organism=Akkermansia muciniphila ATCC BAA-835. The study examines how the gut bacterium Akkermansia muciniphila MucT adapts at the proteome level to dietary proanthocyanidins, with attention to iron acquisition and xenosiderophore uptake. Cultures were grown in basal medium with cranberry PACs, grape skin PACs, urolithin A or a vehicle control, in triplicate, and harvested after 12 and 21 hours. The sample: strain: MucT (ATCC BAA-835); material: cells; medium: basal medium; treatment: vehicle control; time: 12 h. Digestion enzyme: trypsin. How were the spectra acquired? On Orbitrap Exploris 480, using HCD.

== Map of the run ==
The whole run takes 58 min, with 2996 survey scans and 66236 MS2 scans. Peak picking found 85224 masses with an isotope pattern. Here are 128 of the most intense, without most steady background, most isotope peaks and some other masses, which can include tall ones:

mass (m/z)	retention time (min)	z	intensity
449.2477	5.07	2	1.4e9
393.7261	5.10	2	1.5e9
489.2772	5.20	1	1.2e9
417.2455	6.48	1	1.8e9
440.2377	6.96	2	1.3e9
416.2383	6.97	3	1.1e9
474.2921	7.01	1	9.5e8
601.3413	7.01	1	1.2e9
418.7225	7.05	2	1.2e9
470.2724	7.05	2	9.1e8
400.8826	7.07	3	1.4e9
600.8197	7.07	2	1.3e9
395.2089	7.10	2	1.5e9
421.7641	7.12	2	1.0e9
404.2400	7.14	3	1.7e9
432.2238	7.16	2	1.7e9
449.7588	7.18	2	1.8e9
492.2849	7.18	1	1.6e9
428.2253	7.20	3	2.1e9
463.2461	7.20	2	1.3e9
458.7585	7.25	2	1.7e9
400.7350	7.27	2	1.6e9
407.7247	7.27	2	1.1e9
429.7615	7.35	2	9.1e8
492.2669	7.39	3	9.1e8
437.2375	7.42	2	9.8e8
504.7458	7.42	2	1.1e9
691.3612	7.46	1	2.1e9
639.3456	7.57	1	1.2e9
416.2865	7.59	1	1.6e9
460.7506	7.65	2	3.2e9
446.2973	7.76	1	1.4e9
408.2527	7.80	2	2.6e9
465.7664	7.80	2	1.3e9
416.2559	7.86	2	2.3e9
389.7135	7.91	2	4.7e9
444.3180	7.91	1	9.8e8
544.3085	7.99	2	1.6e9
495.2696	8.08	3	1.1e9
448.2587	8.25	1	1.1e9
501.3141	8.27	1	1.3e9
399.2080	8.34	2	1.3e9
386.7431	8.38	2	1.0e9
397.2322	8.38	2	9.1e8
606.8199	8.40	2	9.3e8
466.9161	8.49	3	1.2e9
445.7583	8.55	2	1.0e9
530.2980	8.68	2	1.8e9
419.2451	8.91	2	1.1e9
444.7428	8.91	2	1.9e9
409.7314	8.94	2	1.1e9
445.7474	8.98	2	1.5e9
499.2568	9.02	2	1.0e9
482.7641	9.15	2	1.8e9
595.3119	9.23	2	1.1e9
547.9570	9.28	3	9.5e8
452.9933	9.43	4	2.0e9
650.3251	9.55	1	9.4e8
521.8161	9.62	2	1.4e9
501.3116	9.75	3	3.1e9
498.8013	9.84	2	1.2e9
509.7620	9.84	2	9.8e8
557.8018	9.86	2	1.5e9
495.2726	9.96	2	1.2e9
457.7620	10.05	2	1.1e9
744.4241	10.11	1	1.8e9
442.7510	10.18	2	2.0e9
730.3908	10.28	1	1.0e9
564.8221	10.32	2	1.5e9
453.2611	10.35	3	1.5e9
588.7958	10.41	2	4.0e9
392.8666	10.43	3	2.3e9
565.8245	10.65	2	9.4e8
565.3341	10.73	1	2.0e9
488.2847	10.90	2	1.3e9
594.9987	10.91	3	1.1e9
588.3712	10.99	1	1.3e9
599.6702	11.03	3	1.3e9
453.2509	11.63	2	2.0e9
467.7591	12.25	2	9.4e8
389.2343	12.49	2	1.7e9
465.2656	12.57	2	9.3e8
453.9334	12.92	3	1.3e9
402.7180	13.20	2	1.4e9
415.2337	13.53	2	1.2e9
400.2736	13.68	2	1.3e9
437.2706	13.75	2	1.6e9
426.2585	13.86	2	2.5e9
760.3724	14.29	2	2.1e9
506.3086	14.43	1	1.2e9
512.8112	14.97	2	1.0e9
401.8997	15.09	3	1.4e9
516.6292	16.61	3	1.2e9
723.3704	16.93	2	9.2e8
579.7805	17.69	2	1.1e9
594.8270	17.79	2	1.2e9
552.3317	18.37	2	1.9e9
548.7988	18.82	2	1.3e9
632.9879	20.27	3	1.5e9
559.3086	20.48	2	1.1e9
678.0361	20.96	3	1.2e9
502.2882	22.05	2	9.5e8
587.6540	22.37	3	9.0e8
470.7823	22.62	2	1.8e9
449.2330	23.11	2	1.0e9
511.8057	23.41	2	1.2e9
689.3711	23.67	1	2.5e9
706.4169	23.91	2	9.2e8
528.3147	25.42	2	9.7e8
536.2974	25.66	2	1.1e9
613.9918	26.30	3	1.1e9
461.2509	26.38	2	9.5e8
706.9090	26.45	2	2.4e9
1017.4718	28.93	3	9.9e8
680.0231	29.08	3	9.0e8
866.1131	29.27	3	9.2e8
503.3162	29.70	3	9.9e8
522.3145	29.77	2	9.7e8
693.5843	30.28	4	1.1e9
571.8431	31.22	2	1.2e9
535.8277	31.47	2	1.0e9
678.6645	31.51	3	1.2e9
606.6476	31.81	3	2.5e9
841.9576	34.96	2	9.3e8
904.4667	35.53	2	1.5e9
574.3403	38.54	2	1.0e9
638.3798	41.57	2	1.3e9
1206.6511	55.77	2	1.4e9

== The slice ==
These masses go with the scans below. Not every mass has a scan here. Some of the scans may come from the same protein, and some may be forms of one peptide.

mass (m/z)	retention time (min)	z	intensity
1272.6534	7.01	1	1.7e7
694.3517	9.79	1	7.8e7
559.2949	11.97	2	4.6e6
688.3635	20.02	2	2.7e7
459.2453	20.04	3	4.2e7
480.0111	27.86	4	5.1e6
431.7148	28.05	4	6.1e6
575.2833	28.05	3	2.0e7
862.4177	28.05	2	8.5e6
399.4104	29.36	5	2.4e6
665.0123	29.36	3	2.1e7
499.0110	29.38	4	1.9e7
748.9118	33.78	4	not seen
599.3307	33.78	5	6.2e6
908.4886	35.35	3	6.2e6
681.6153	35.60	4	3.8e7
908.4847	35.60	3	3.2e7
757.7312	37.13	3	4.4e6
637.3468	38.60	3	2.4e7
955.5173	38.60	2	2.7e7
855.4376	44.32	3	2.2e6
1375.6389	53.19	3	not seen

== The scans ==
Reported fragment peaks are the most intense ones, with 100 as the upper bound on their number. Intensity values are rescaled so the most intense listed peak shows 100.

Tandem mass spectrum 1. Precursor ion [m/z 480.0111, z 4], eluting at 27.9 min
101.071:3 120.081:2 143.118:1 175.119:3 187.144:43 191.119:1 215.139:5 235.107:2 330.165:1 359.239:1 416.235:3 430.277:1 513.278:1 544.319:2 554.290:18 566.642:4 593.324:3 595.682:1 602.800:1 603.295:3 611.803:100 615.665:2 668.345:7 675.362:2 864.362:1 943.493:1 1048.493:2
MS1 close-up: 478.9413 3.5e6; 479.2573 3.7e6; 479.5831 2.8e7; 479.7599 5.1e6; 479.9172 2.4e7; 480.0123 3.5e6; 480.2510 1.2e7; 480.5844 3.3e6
Best hit: AFLRQDPDRILVGEMR selected as M+1
P(correct): 55%
Competing matches: none
Protein: Type II secretion system protein E (Amuc_1585, B2ULL8), if the peptide is right
Annotation: imm(Q) 101.071, imm(F) 120.081, y1 175.119, a2 191.119, y14+++ 566.642, y10++ 593.324, y15+++ 615.665

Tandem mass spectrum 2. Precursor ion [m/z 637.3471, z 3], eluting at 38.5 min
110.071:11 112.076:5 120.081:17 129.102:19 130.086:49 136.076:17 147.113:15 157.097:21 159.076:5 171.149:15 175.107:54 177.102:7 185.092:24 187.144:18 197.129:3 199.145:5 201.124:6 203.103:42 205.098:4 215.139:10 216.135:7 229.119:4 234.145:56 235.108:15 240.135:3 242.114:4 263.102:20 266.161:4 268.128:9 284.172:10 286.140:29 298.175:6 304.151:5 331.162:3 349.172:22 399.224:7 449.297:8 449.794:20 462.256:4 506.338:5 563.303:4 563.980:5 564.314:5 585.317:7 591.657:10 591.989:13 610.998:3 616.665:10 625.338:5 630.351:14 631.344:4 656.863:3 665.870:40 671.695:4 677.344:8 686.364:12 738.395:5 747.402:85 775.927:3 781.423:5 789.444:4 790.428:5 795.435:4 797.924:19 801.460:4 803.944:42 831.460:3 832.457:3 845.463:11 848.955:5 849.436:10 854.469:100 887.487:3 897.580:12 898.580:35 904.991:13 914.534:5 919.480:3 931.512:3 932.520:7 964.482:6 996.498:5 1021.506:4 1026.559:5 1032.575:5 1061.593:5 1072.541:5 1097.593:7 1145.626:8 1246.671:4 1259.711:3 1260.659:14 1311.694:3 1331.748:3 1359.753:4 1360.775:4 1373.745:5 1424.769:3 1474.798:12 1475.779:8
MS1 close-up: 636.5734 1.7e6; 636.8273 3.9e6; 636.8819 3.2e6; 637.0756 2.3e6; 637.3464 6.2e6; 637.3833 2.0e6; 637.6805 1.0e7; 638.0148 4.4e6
Best hit: TTTLYAALREINTIDSK
P(correct): 99%
Competing matches: none
Protein: Type II secretion system protein E (Amuc_1585, B2ULL8)
Annotation: y1-H2O 129.102, y1-NH3 130.086, imm(Y) 136.076, y1 147.113, a2 175.107, b2-H2O 185.092, int. TL-CO 187.144, int. TL-H2O 197.129, int. ID-CO 201.124, b2 203.103, int. TL 215.139, y2-H2O 216.135, int. ID 229.119, y2 234.145, int. YA 235.108, b3-H2O 286.140, b3 304.151, y3-H2O 331.162, y3 349.172, b4-H2O 399.224, y4 462.256, y5 563.303, y11++ 630.351, p-H2O+++ 631.344, y12-H2O++ 656.863, y12++ 665.870, y6 677.344, y13-H2O++ 738.395, y13++ 747.402, y7 790.428, y14-NH3++ 795.435, y14++ 803.944, y15-H2O++ 845.463, y15++ 854.469, y16++ 904.991, y8 919.480, y13-H2O 1475.779

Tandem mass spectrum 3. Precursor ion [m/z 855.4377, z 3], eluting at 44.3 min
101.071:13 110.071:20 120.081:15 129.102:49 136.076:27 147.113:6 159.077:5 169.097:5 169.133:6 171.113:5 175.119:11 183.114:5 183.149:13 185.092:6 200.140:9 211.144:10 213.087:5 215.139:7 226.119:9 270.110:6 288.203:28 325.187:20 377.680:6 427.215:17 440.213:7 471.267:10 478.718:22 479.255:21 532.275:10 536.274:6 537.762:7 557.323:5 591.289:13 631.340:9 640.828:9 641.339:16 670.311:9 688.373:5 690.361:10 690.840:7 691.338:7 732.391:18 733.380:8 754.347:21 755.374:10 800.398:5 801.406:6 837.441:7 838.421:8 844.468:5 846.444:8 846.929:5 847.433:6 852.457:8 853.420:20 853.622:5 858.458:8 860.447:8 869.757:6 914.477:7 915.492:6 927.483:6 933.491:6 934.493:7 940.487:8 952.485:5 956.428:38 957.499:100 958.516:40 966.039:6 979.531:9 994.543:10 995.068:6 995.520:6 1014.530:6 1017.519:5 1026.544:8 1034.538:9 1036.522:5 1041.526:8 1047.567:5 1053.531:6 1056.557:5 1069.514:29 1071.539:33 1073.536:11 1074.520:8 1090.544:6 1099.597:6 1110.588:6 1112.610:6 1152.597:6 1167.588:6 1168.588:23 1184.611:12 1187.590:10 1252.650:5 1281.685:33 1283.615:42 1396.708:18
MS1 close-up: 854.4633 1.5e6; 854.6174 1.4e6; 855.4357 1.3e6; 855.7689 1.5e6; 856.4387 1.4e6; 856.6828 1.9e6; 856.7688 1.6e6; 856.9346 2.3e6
Best hit: HGPEGLYVCLVDPLNPQTVEDLR
P(correct): 90%
Competing matches: none
Protein: Type II secretion system protein E (Amuc_1585, B2ULL8)
Annotation: imm(Q) 101.071, imm(H) 110.071, imm(Y) 136.076, int. GL 171.113, y1 175.119, int. PL-CO 183.149, int. DP-CO 185.092, int. PL 211.144, int. DP 213.087, int. PQ 226.119, y2 288.203, int. PLN 325.187, b7++ 377.680, b8++ 427.215, int. DPLN 440.213, b9++ 478.718, y8++ 479.255, y4 532.275, y9++ 536.274, b6 591.289, y5 631.340, y11++ 641.339, b13++ 690.840, b13++ M+1 691.338, y6 732.391, b7 754.347, y15-H2O++ 847.433, b8 853.420, y7 860.447, y8-NH3 940.487, b9 956.428, y8 957.499, y9-H2O 1053.531, b10 1069.514, y9 1071.539, y10-NH3 1167.588, b11 1168.588, y10 1184.611, y11 1281.685, b12 1283.615, y12 1396.708

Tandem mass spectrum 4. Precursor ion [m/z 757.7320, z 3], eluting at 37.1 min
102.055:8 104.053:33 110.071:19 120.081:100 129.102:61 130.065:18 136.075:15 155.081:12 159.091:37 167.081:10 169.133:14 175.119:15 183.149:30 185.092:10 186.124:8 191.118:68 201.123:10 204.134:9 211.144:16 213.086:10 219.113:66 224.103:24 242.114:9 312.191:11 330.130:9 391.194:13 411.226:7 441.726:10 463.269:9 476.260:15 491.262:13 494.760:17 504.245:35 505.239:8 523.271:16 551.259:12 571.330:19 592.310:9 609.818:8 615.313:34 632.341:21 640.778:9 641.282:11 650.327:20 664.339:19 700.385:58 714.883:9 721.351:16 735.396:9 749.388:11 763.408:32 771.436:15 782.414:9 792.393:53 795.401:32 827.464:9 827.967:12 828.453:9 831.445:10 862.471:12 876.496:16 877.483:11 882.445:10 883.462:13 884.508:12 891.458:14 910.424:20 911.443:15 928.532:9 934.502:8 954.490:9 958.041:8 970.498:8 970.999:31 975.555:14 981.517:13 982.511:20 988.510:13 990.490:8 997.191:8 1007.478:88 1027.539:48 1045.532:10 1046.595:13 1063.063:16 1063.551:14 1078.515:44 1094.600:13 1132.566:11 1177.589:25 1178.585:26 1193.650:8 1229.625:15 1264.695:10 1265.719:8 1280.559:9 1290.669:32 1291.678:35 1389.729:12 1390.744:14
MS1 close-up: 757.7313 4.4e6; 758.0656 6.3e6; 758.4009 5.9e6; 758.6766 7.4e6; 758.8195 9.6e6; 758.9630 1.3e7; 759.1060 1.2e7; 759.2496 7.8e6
Best hit: FALGQDIHVLVAPDYQISER
P(correct): 99%
Competing matches: none
Protein: Type II secretion system protein E (Amuc_1585, B2ULL8)
Annotation: imm(E) 102.055, imm(H) 110.071, imm(F) 120.081, imm(Y) 136.075, y1 175.119, a2 191.118, b2 219.113, y3 391.194, b8++ 441.726, b9++ 491.262, y8++ 504.245, y5-NH3 615.313, y5 632.341, y6 795.401, b8 882.445, y7 910.424, y17++ 970.498, b9 981.517, y8 1007.478, y9 1078.515, b10 1094.600, y10 1177.589, y10 M+1 1178.585, b12 1264.695, y11 1290.669, y11 M+1 1291.678, y12 1389.729, y12 M+1 1390.744

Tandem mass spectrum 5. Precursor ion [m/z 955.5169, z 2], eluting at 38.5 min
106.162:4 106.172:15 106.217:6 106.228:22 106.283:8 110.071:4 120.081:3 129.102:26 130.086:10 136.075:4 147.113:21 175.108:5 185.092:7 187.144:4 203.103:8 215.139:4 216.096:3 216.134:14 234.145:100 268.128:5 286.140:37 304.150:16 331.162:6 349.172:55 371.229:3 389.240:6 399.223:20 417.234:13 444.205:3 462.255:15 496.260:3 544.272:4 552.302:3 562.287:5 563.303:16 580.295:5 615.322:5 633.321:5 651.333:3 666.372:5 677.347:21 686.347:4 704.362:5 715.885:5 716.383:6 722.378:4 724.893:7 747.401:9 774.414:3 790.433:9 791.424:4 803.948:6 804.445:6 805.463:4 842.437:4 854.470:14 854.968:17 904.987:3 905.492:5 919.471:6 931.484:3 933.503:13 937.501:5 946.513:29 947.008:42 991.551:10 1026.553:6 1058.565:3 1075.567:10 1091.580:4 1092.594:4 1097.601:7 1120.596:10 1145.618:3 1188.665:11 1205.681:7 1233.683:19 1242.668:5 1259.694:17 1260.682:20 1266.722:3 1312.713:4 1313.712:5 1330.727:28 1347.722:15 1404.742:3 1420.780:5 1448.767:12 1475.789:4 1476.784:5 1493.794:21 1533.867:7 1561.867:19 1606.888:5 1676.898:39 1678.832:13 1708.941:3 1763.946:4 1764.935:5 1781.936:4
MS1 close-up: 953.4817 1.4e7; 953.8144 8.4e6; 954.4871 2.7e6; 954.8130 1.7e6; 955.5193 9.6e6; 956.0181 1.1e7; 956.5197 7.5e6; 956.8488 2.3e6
Same neutral mass as scan 2, at another charge and at about the same time. Recurring here: scan 2's y5, y6, y7, y8, y13++, y14++, y15++ and y16++.
Best hit: TTTLYAALREINTIDSK
P(correct): 99%
Competing matches: none
Protein: Type II secretion system protein E (Amuc_1585, B2ULL8)
Annotation: y1-H2O 129.102, y1-NH3 130.086, imm(Y) 136.075, y1 147.113, a2 175.108, b2-H2O 185.092, int. TL-CO 187.144, b2 203.103, int. TL 215.139, int. NT 216.096, y2-H2O 216.134, y2 234.145, b3-H2O 286.140, b3 304.150, y3-H2O 331.162, y3 349.172, a4 389.240, b4-H2O 399.223, b4 417.234, y4 462.255, a5 552.302, b5-H2O 562.287, y5 563.303, b5 580.295, b6-H2O 633.321, b6 651.333, y6 677.347, b7-H2O 704.362, b13-H2O++ 715.885, b13-NH3++ 716.383, b7 722.378, b13++ 724.893, y13++ 747.401, y7 790.433, y14++ 803.948, y14++ M+1 804.445, y15++ 854.470, y15++ M+1 854.968, y16++ 904.987, y16++ M+1 905.492, y8 919.471, p-H2O++ 946.513, p-NH3++ 947.008, b9 991.551, y9-NH3 1058.565, y9 1075.567, b10 1120.596, y10 1188.665, a11 1205.681, b11 1233.683, y11-NH3 1242.668, y11 1259.694, y12-H2O 1312.713, y12-NH3 1313.712, y12 1330.727, b12 1347.722, a13 1420.780, b13 1448.767, y13-H2O 1475.789, y13-NH3 1476.784, y13 1493.794, a14 1533.867, b14 1561.867, y14 1606.888, b15 1676.898, b16 1763.946, b16 M+1 1764.935

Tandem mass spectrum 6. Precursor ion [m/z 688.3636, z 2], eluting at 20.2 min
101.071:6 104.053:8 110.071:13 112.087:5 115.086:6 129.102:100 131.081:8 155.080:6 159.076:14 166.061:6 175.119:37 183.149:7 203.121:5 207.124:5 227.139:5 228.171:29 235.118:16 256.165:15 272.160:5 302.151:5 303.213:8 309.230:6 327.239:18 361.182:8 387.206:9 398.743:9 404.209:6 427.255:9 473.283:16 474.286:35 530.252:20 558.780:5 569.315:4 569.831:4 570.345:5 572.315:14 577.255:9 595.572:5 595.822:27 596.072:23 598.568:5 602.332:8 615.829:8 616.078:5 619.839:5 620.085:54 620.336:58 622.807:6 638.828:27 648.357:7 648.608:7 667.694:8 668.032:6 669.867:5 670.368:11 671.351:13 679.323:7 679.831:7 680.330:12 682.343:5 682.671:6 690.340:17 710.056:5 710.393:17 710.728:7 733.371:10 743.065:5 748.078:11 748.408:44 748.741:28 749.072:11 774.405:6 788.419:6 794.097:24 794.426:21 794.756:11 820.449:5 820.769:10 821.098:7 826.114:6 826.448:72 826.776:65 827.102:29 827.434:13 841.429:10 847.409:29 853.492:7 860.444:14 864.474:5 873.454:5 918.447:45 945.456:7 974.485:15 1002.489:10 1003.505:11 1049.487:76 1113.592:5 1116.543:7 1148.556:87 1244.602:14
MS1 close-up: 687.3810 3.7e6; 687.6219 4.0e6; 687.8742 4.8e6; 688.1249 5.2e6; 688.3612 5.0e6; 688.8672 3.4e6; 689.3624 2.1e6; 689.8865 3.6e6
Best hit: VKVMANMNIAER
P(correct): 99%
Competing matches: none
Protein: Type II secretion system protein E (Amuc_1585, B2ULL8)
Annotation: imm(M) 104.053, imm(R-NH3) 112.087, y1 175.119, b2 228.171, int. VMA 302.151, b3-H2O 309.230, b3 327.239, y5 602.332, y11++ 638.828, y6 733.371, b7 774.405, y7 847.409, y8 918.447, y9 1049.487, y10 1148.556

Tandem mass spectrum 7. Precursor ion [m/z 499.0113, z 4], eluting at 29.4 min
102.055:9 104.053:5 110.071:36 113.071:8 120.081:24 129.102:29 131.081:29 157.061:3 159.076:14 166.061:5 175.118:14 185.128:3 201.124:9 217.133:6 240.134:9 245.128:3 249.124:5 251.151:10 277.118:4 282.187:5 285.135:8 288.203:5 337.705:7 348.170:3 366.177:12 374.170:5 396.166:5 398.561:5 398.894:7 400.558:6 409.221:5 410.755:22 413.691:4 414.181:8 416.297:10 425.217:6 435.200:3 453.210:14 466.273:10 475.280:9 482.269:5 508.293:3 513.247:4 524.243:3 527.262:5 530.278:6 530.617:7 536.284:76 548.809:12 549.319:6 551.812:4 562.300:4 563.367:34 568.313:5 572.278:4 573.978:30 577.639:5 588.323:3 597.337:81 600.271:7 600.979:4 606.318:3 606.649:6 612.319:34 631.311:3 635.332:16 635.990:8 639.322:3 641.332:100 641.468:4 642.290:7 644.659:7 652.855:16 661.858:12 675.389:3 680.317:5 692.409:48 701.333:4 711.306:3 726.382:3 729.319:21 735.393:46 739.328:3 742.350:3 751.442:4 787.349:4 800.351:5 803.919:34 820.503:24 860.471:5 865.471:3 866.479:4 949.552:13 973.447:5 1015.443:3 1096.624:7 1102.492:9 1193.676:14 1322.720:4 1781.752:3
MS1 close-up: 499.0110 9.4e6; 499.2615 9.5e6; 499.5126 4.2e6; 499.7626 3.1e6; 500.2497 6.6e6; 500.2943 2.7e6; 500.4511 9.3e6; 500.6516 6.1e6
Best hit: ASDIHFEPFEKEFKIR
P(correct): 99%
Competing matches: none
Protein: Type II secretion system protein E (Amuc_1585, B2ULL8)
Annotation: imm(E) 102.055, imm(H) 110.071, imm(F) 120.081, a2 131.081, b2 159.076, y1 175.118, int. PF-CO 217.133, int. PF 245.128, int. FE-CO 249.124, int. IH 251.151, int. FE 277.118, y4++ 282.187, int. HF 285.135, y2 288.203, y5-H2O++ 337.705, int. DIH 366.177, int. FEP 374.170, y9+++ 398.561, y6++ 410.755, y3 416.297, int. SDIH 453.210, y7-H2O++ 466.273, y7++ 475.280, int. DIHF 513.247, b5 524.243, int. IHFE 527.262, y12+++ 536.284, y8++ 548.809, y4 563.367, y13+++ 573.978, y9++ 597.337, y14+++ 612.319, int. PFEKE 631.311, y15+++ 641.332, y10-H2O++ 652.855, y10++ 661.858, y5-NH3 675.389, y5 692.409, y11-H2O++ 726.382, y11++ 735.393, b7 800.351, y12++ 803.919, y6 820.503, y13++ 860.471, y7 949.552, y8 1096.624, y9 1193.676, y10 1322.720

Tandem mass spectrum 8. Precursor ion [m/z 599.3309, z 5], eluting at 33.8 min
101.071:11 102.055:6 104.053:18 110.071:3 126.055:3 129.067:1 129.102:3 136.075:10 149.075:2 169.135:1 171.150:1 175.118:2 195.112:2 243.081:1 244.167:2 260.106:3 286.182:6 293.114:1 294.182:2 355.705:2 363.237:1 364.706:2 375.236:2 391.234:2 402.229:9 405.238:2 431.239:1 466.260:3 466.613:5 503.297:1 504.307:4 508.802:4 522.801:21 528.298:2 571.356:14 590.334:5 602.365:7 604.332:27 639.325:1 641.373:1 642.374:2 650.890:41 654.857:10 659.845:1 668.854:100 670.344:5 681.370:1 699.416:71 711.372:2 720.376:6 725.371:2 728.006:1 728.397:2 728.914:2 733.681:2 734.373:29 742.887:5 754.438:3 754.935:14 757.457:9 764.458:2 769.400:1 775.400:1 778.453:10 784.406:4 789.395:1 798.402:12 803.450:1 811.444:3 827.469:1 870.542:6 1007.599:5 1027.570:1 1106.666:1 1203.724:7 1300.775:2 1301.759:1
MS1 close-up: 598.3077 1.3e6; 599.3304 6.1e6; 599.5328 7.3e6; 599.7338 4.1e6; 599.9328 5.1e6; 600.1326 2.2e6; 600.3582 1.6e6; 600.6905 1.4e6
Best hit: IRYRVDGALYEMQPPPVHLSVPVISR
P(correct): 99%
Competing matches: none
Protein: Type II secretion system protein E (Amuc_1585, B2ULL8)
Annotation: imm(Q) 101.071, imm(E) 102.055, imm(M) 104.053, imm(H) 110.071, int. GA 129.067, imm(Y) 136.075, y1 175.118, int. PP 195.112, int. MQ 260.106, y5++ 286.182, int. YE 293.114, int. PPV 294.182, y3 375.236, int. PPPV 391.234, b6++ 402.229, int. PPVH 431.239, b8++ 466.260, y13+++ 466.613, y9++ 504.307, b9++ 522.801, y5 571.356, y11++ 602.365, b10++ 604.332, int. PPPVHL 641.373, y12-NH3++ 642.374, y12++ 650.890, b11-H2O++ 659.845, b11++ 668.854, y13++ 699.416, b12-H2O++ 725.371, b12++ 734.373, y14-H2O++ 754.438, y14-NH3++ 754.935, y7 757.457, b13-H2O++ 789.395, b13++ 798.402, b6 803.450, y8 870.542, y9 1007.599, b9-NH3 1027.570, y10 1106.666, y11 1203.724, y12 1300.775

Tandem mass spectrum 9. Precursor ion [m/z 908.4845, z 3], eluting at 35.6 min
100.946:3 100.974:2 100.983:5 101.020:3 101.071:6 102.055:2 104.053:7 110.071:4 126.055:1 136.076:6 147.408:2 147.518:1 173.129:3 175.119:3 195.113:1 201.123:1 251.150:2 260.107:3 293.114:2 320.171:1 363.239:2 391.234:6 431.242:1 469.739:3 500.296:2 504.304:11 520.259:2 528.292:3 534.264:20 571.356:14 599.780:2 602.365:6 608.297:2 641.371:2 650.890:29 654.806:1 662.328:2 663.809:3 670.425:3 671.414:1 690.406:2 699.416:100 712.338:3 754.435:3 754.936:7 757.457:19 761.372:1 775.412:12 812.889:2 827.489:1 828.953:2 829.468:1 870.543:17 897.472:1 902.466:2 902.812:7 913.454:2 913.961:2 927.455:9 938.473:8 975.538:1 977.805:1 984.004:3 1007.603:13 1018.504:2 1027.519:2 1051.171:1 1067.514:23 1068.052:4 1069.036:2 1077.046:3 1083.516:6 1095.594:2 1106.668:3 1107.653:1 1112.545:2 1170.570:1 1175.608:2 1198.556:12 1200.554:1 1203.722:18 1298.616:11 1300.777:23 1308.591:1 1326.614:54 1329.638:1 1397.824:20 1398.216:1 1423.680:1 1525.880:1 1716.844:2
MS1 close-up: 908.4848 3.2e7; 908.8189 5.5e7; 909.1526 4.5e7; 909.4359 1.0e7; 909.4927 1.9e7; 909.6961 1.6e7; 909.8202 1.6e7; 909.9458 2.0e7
Relative to scan 8, the neutral mass is about 269.19 Da lighter. Recurring here: scan 8's y9, y9++, y10, y11, y11++, y12, y12++ and y13++. Shifted by that mass, divided by the ion's charge: scan 8's b6 to 534.264 (b4 here), b10++ to 469.739 (b8++ here), b12++ to 599.780 (b10++ here), b13++ to 663.809 (b11++ here).
Best hit: YRVDGALYEMQPPPVHLSVPVISR
P(correct): 99%
Competing matches: none
Protein: Type II secretion system protein E (Amuc_1585, B2ULL8)
Annotation: imm(Q) 101.071, imm(E) 102.055, imm(M) 104.053, imm(H) 110.071, imm(Y) 136.076, int. LS-CO 173.129, y1 175.119, int. PP 195.113, int. LS 201.123, int. HL 251.150, int. MQ 260.107, int. YE 293.114, b2 320.171, int. PPPV 391.234, int. PPVH 431.242, b8++ 469.739, y9++ 504.304, int. PPPVH 528.292, b4 534.264, y5 571.356, b10++ 599.780, y11++ 602.365, y12++ 650.890, b11-H2O++ 654.806, b6 662.328, b11++ 663.809, y6 670.425, y13-H2O++ 690.406, y13++ 699.416, b12++ 712.338, y14-H2O++ 754.435, y14-NH3++ 754.936, y7 757.457, b7 775.412, y8 870.543, p-NH3+++ 902.812, b16++ 927.455, b8 938.473, b17++ 984.004, y9 1007.603, b18-H2O++ 1018.504, b18++ 1027.519, b9 1067.514, b19++ 1077.046, y20++ 1095.594, y10 1106.668, b10 1198.556, y11 1203.722, a11 1298.616, y12 1300.777, b11 1326.614, y13 1397.824, b12 1423.680, y14 1525.880, b15 1716.844

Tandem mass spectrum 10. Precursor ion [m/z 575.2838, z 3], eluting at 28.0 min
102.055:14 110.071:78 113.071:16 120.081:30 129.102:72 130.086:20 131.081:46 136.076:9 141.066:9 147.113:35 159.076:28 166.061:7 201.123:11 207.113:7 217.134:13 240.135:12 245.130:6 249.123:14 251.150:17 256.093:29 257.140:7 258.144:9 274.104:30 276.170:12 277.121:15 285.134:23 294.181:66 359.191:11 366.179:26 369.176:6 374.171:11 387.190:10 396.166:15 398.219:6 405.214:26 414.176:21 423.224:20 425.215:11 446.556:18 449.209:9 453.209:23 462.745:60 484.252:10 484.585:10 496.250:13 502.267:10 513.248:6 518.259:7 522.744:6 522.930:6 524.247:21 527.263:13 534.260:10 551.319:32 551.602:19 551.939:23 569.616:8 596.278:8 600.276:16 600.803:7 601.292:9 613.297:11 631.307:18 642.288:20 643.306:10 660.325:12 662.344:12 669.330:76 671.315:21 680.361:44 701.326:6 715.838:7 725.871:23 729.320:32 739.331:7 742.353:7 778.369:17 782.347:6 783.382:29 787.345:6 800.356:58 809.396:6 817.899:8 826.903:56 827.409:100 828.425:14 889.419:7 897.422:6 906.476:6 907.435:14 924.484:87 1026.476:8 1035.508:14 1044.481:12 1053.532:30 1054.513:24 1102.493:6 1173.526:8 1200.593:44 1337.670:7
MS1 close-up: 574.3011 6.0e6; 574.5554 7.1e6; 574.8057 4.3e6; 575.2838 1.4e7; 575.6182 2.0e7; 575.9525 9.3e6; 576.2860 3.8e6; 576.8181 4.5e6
Compared with scan 7, this peptide measures about 269.19 Da lighter. Shared peaks include that scan's b2, b5 and b7. Shifted by that mass: that scan's y3 to 147.113 (y1 here), y4 to 294.181 (y2 here), y5 to 423.224 (y3 here), y6 to 551.319 (y4 here), y7 to 680.361 (y5 here).
Best hit: ASDIHFEPFEKEFK
P(correct): 99%
Competing matches: none
Protein: Type II secretion system protein E (Amuc_1585, B2ULL8)
Annotation: imm(E) 102.055, imm(H) 110.071, imm(F) 120.081, y1-H2O 129.102, y1-NH3 130.086, a2 131.081, b2-H2O 141.066, y1 147.113, b2 159.076, int. PF-CO 217.134, int. EK-H2O 240.135, int. PF 245.130, int. FE-CO 249.123, int. IH 251.150, b3-H2O 256.093, int. HF-CO 257.140, int. EK 258.144, b3 274.104, y2-H2O 276.170, int. FE 277.121, int. HF 285.134, y2 294.181, a4 359.191, int. DIH 366.179, b4-H2O 369.176, int. FEP 374.171, b4 387.190, int. HFE-H2O 396.166, int. IHF 398.219, y3-H2O 405.214, int. HFE 414.176, y3 423.224, b8++ 449.209, int. SDIH 453.209, y7++ 462.745, y11+++ 484.252, y11+++ M+1 484.585, a5 496.250, int. PFEK 502.267, int. DIHF 513.248, y8-H2O++ 518.259, b9++ 522.744, b5 524.247, y8++ 527.263, int. FEKE 534.260, y4 551.319, y13+++ 551.602, y13+++ M+1 551.939, y9++ 600.803, int. PFEKE 631.307, y10-H2O++ 660.325, y10++ 669.330, b6 671.315, y5 680.361, b12++ 715.838, y11++ 725.871, b7-H2O 782.347, y12++ 783.382, b7 800.356, y13-H2O++ 817.899, y13++ 826.903, y13++ M+1 827.409, y7-H2O 906.476, y7 924.484, b9-H2O 1026.476, y8-H2O 1035.508, b9 1044.481, y8 1053.532, b10 1173.526, y9 1200.593

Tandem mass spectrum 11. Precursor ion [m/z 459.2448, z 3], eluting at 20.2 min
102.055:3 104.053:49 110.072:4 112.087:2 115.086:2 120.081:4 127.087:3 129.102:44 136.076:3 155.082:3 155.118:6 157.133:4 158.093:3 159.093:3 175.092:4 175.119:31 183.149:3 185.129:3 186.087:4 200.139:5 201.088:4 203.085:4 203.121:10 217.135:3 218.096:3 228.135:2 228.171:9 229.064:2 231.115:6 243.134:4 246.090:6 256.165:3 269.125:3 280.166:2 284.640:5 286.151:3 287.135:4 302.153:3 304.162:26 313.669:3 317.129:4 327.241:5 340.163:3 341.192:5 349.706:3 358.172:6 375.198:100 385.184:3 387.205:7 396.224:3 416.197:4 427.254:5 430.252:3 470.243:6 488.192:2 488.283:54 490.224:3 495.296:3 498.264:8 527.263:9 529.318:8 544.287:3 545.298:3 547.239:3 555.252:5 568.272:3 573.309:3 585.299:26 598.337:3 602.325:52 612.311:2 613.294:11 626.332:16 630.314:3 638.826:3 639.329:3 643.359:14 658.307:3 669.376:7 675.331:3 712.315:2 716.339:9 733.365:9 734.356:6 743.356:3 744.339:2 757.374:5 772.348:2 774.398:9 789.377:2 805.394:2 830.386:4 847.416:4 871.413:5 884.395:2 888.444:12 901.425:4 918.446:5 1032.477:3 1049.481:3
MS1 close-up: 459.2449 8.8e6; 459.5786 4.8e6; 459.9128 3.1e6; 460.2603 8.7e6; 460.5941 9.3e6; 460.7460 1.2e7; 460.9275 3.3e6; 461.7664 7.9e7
Same neutral mass as scan 6, at another charge and at about the same time. The peaks in common include scan 6's b7, y1, y5, y6, y7, y8, y9 and y11++.
Best hit: VKVMANMNIAER
P(correct): 99%
Competing matches: none
Protein: Type II secretion system protein E (Amuc_1585, B2ULL8)
Annotation: imm(E) 102.055, imm(M) 104.053, imm(R-NH3) 112.087, b3-H2O++ 155.118, int. IA-CO 157.133, y1-NH3 158.093, int. MA-CO 175.092, y1 175.119, int. IA 185.129, int. AN 186.087, int. NI-CO 200.139, int. AE 201.088, int. MA 203.085, int. VM-CO 203.121, int. NM-CO 218.096, int. NI 228.135, b2 228.171, int. VM 231.115, int. NM 246.090, y2-H2O 286.151, y2-NH3 287.135, int. VMA 302.153, y2 304.162, b6-NH3++ 313.669, int. MAN 317.129, b3 327.241, y3-NH3 358.172, y3 375.198, int. VMAN 416.197, y4 488.283, b5 529.318, y5-NH3 585.299, y5 602.325, b6-NH3 626.332, y11-NH3++ 630.314, y11++ 638.826, y11++ M+1 639.329, b6 643.359, y6-NH3 716.339, y6 733.365, b7-NH3 757.374, b7 774.398, y7-NH3 830.386, y7 847.416, b8-NH3 871.413, b8 888.444, y8-NH3 901.425, y8 918.446, y9 1049.481

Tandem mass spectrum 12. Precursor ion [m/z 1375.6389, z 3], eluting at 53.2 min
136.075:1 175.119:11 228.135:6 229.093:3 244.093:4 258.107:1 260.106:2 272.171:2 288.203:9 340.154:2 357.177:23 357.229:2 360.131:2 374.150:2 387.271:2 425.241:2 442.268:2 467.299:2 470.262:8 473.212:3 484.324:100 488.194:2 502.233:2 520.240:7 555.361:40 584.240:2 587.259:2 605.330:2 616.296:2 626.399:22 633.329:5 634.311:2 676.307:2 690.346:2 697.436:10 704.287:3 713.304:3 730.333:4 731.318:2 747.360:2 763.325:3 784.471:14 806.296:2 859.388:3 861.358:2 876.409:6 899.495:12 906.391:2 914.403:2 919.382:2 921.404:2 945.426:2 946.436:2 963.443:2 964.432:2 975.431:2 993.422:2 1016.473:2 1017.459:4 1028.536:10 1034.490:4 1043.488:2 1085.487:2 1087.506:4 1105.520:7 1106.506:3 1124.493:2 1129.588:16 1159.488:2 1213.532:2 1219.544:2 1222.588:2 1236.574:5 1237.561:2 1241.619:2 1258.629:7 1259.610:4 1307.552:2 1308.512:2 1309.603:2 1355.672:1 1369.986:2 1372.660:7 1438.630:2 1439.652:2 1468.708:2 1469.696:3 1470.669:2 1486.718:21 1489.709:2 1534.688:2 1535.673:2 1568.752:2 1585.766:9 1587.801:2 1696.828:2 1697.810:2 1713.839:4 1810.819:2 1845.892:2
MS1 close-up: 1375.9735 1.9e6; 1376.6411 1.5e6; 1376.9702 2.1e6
Best hit: INELYGGESAAMSDLMQELNNMQVNNETEDSAAAPVIR
P(correct): 99%
Competing matches: none
Protein: Type II secretion system protein E (Amuc_1585, B2ULL8)
Annotation: imm(Y) 136.075, y1 175.119, b2 228.135, int. NN 229.093, int. NE 244.093, int. QE 258.107, int. MQ 260.106, y2 288.203, b3-NH3 340.154, b3 357.177, int. NNM 360.131, int. NMQ 374.150, y3 387.271, a4 442.268, y4-NH3 467.299, b4 470.262, y4 484.324, int. NNMQ 488.194, int. LMQE 502.233, int. NELY 520.240, y5 555.361, a5 605.330, b5-NH3 616.296, y6 626.399, b5 633.329, b6 690.346, y7 697.436, b7-NH3 730.333, b7 747.360, y8 784.471, b8-NH3 859.388, b8 876.409, y9 899.495, b9-H2O 945.426, b9-H2O M+1 946.436, b9 963.443, b10-H2O 1016.473, b10-NH3 1017.459, y10 1028.536, b10 1034.490, b11-H2O 1087.506, b11 1105.520, y11 1129.588, b12-NH3 1219.544, y12 1258.629, y13 1372.660, b14 1438.630, y14-H2O 1468.708, y14-NH3 1469.696, y14 1486.718, b15-NH3 1534.688, y15-NH3 1568.752, y15 1585.766, y16-NH3 1696.828, y16 1713.839, b17 1810.819

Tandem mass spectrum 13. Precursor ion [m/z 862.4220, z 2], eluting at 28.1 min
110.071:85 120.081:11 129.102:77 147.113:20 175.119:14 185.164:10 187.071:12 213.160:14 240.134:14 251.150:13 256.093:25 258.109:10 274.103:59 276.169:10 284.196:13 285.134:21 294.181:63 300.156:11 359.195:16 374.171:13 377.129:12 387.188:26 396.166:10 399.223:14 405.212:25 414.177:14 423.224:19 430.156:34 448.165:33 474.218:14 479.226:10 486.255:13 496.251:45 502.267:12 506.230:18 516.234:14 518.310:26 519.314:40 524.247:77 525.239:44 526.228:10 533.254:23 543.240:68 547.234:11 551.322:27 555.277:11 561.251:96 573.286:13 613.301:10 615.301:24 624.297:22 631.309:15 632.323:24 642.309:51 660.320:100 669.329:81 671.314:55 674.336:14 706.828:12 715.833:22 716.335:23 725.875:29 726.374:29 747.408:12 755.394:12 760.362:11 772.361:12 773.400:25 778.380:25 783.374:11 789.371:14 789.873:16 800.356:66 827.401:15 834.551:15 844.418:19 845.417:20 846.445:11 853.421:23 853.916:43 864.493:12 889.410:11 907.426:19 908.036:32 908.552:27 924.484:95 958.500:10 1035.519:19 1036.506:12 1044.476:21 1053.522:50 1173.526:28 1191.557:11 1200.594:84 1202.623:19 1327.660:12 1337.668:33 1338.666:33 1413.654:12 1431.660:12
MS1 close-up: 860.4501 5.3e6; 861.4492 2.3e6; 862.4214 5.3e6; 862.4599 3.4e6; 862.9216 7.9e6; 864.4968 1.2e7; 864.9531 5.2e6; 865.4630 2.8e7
The same neutral mass as scan 10, at another charge and at about the same time. Shared peaks include that scan's y2, y3, y4, y7, y8, y9, y10++ and y11++.
Best hit: ASDIHFEPFEKEFK
P(correct): 99%
Competing matches: none
Protein: Type II secretion system protein E (Amuc_1585, B2ULL8)
Annotation: imm(H) 110.071, imm(F) 120.081, y1-H2O 129.102, y1 147.113, int. IH 251.150, b3-H2O 256.093, b3 274.103, y2-H2O 276.169, int. HF 285.134, y2 294.181, a4 359.195, int. FEP 374.171, b4 387.188, int. HFE-H2O 396.166, y3-H2O 405.212, int. HFE 414.177, y3 423.224, a5 496.251, int. PFEK 502.267, b5-H2O 506.230, b5 524.247, y4 551.322, int. PFEKE 631.309, b11-H2O++ 642.309, y10-H2O++ 660.320, y10++ 669.329, b6 671.314, b12-H2O++ 706.828, b12++ 715.833, b12++ M+1 716.335, y11++ 725.875, y11++ M+1 726.374, a7 772.361, int. PFEKEF 778.380, b13++ 789.371, b13++ M+1 789.873, b7 800.356, p-H2O++ 853.421, p-NH3++ 853.916, y7 924.484, y8-H2O 1035.519, y8-NH3 1036.506, b9 1044.476, y8 1053.522, b10 1173.526, y9 1200.594

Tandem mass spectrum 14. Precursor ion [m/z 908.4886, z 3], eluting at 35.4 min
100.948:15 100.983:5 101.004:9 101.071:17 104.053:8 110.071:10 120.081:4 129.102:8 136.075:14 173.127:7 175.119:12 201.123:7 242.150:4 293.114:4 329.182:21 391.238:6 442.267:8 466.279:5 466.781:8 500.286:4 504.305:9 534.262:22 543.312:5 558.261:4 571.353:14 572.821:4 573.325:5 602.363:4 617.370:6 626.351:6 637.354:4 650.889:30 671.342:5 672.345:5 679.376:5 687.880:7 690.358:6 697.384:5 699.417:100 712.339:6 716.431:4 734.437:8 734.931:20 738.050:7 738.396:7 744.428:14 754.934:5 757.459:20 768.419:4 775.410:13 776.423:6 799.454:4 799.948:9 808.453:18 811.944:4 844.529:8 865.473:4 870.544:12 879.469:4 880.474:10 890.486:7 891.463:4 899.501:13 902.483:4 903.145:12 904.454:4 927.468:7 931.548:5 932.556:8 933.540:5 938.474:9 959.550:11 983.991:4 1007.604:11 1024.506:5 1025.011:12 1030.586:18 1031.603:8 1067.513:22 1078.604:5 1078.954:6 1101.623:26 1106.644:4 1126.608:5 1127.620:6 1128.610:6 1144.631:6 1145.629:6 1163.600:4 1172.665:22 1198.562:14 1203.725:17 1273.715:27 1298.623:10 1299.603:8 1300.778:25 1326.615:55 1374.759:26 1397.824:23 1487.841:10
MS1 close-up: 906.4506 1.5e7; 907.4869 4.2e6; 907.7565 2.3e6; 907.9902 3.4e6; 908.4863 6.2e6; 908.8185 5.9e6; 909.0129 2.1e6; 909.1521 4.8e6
Same precursor as scan 9 and at about the same time. The peaks in common include that scan's y9, y9++, y11, y11++, y12, y12++, y13 and y13++.
Best hit: YRVDGALYEMQPPPVHLSVPVISR
P(correct): 99%
Competing matches: none
Protein: Type II secretion system protein E (Amuc_1585, B2ULL8)
Annotation: imm(Q) 101.071, imm(M) 104.053, imm(H) 110.071, imm(Y) 136.075, y1 175.119, int. GAL 242.150, int. YE 293.114, y9++ 504.305, b4 534.262, y5 571.353, y11++ 602.363, y12++ 650.889, y13++ 699.417, b12++ 712.339, y14-NH3++ 754.934, y7 757.459, b7 775.410, y8 870.544, p-H2O+++ 902.483, b16++ 927.468, b8 938.474, b17++ 983.991, y9 1007.604, b9 1067.513, b10 1198.562, y11 1203.725, a11 1298.623, y12 1300.778, b11 1326.615, y13 1397.824
Likely also present: SLQLTTAAADKVSELIR [z=2] - b2 201.123, b3 329.182, b4 442.267, b5 543.312, y6 716.431, y7 844.529, y8 959.550, y9 1030.586, y10 1101.623, y11 1172.665, y12 1273.715, y13 1374.759, y14 1487.841

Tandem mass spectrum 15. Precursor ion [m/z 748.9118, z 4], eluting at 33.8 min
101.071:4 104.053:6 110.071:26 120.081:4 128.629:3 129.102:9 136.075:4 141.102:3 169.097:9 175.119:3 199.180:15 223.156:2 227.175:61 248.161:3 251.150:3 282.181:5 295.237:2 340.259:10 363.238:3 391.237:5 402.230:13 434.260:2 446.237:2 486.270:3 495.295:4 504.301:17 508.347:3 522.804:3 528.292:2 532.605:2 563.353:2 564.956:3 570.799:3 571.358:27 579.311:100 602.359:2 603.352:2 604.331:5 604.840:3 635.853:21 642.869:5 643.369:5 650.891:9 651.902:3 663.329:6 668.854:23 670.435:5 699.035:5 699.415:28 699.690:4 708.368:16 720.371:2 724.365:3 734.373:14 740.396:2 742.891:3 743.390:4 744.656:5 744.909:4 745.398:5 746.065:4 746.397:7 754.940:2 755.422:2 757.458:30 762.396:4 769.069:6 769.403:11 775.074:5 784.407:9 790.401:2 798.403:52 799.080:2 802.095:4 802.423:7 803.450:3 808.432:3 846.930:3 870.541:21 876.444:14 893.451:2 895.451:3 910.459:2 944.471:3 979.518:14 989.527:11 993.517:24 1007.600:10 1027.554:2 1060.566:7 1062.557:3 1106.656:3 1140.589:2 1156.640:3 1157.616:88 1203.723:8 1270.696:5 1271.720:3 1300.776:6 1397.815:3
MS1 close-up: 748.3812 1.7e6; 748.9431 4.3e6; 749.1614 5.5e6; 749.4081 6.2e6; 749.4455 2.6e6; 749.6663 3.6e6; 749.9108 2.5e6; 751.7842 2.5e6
Same neutral mass as scan 8, at another charge and at about the same time. Shared peaks include scan 8's y8, y9, y9++, y11, y11++, y12, y12++ and y13++.
Best hit: IRYRVDGALYEMQPPPVHLSVPVISR
P(correct): 99%
Competing matches: none
Protein: Type II secretion system protein E (Amuc_1585, B2ULL8)
Annotation: imm(Q) 101.071, imm(M) 104.053, imm(H) 110.071, imm(Y) 136.075, y1 175.119, int. HL-CO 223.156, int. HL 251.150, int. PPPV 391.237, b6++ 402.230, y12+++ 434.260, b11+++ 446.237, y9-H2O++ 495.295, y9++ 504.301, b9++ 522.804, int. PPPVH 528.292, b13+++ 532.605, b14+++ 564.956, y5 571.358, y11++ 602.359, b10++ 604.331, y12++ 650.891, b11++ 668.854, y13++ 699.415, b18+++ 708.368, b12++ 734.373, p-NH3++++ 744.656, p-NH3++++ M+1 744.909, b19+++ 746.065, b19+++ M+1 746.397, y14-NH3++ 754.940, y7 757.458, y21+++ 769.069, y21+++ M+1 769.403, b20+++ 775.074, b13++ 798.403, y22+++ 802.095, y22+++ M+1 802.423, b6 803.450, b14++ 846.930, y8 870.541, b15++ 895.451, b17++ 993.517, y9 1007.600, y11 1203.723, y12 1300.776, y13 1397.815
Likely also present: LLIPAINVNDSVTK [z=2] - b2 227.175, y2 248.161, b3 340.259, b5 508.347, y6 663.329, y7 762.396, y8 876.444, y9 989.527, y10 1060.566, y11 1157.616, y12 1270.696

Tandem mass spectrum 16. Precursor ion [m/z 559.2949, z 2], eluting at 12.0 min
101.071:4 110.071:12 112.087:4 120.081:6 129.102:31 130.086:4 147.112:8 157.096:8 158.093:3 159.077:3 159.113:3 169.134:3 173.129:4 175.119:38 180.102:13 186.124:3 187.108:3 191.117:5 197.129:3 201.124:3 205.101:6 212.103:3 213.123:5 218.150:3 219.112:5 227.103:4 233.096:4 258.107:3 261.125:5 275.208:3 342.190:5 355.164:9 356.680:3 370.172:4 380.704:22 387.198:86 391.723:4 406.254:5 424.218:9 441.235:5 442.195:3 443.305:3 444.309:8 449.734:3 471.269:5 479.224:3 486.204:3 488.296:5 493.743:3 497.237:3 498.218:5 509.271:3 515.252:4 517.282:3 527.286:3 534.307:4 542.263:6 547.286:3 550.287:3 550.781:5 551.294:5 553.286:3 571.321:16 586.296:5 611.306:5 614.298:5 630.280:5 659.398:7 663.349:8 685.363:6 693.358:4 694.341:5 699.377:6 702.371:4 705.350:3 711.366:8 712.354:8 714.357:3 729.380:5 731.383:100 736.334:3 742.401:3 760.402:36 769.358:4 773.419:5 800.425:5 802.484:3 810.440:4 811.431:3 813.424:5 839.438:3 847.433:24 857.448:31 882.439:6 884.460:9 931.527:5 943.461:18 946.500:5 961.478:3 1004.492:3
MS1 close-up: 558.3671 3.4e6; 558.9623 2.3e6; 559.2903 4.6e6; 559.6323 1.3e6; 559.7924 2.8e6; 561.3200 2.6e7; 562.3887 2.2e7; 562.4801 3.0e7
Best hit: AFLRQDPDR
P(correct): 40%
Competing matches: none
Protein: Type II secretion system protein E (Amuc_1585, B2ULL8), if the peptide is right
Annotation: imm(Q) 101.071, imm(R-NH3) 112.087, imm(F) 120.081, y1-NH3 158.093, y1 175.119, a2 191.117, b2 219.112, y3-NH3 370.172, y3 387.198, y7-H2O++ 441.235, b4-NH3 471.269, b4 488.296, y8-NH3++ 515.252, p-H2O++ 550.287, p-NH3++ 550.781, y5 630.280, b6-NH3 714.357, b6 731.383, y6-NH3 769.358, y7-NH3 882.439, b8 943.461
Likely also present: QEKEITVSPEQMKK [z=3] - y1 147.112, b2 258.107, y2 275.208, y4 534.307, y5 663.349, b6 729.380, y6 760.402, y7 847.433, y8 946.500

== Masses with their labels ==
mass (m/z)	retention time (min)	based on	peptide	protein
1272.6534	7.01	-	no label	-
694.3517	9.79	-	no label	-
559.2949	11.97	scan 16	AFLRQDPDR (only a guess)	Type II secretion system protein E (B2ULL8), if the peptide is right
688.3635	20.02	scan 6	VKVMANMNIAER	Type II secretion system protein E (B2ULL8)
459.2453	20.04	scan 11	VKVMANMNIAER	Type II secretion system protein E (B2ULL8)
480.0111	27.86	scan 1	AFLRQDPDRILVGEMR selected as M+1 (uncertain)	Type II secretion system protein E (B2ULL8), if the peptide is right
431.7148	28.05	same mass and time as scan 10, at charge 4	ASDIHFEPFEKEFK	Type II secretion system protein E (B2ULL8)
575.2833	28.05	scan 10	ASDIHFEPFEKEFK	Type II secretion system protein E (B2ULL8)
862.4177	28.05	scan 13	ASDIHFEPFEKEFK	Type II secretion system protein E (B2ULL8)
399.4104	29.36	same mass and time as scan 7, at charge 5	ASDIHFEPFEKEFKIR	Type II secretion system protein E (B2ULL8)
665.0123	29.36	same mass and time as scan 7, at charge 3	ASDIHFEPFEKEFKIR	Type II secretion system protein E (B2ULL8)
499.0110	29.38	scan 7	ASDIHFEPFEKEFKIR	Type II secretion system protein E (B2ULL8)
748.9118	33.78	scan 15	IRYRVDGALYEMQPPPVHLSVPVISR	Type II secretion system protein E (B2ULL8)
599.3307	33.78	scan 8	IRYRVDGALYEMQPPPVHLSVPVISR	Type II secretion system protein E (B2ULL8)
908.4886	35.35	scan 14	YRVDGALYEMQPPPVHLSVPVISR	Type II secretion system protein E (B2ULL8)
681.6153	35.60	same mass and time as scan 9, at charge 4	YRVDGALYEMQPPPVHLSVPVISR	Type II secretion system protein E (B2ULL8)
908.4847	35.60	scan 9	YRVDGALYEMQPPPVHLSVPVISR	Type II secretion system protein E (B2ULL8)
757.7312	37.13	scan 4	FALGQDIHVLVAPDYQISER	Type II secretion system protein E (B2ULL8)
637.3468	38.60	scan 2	TTTLYAALREINTIDSK	Type II secretion system protein E (B2ULL8)
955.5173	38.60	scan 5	TTTLYAALREINTIDSK	Type II secretion system protein E (B2ULL8)
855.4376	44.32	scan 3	HGPEGLYVCLVDPLNPQTVEDLR	Type II secretion system protein E (B2ULL8)
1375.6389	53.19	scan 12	INELYGGESAAMSDLMQELNNMQVNNETEDSAAAPVIR	Type II secretion system protein E (B2ULL8)

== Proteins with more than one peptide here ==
- Scans 2, 3, 4, 5, 6, 7, 8, 9, 10, 11, 12, 13, 14 and 15: 9 peptides of Type II secretion system protein E (Amuc_1585, B2ULL8). These scans cover residues 94-174, 188-239 and 320-336 of its 552 residues. Scans 1 and 16 may belong here too.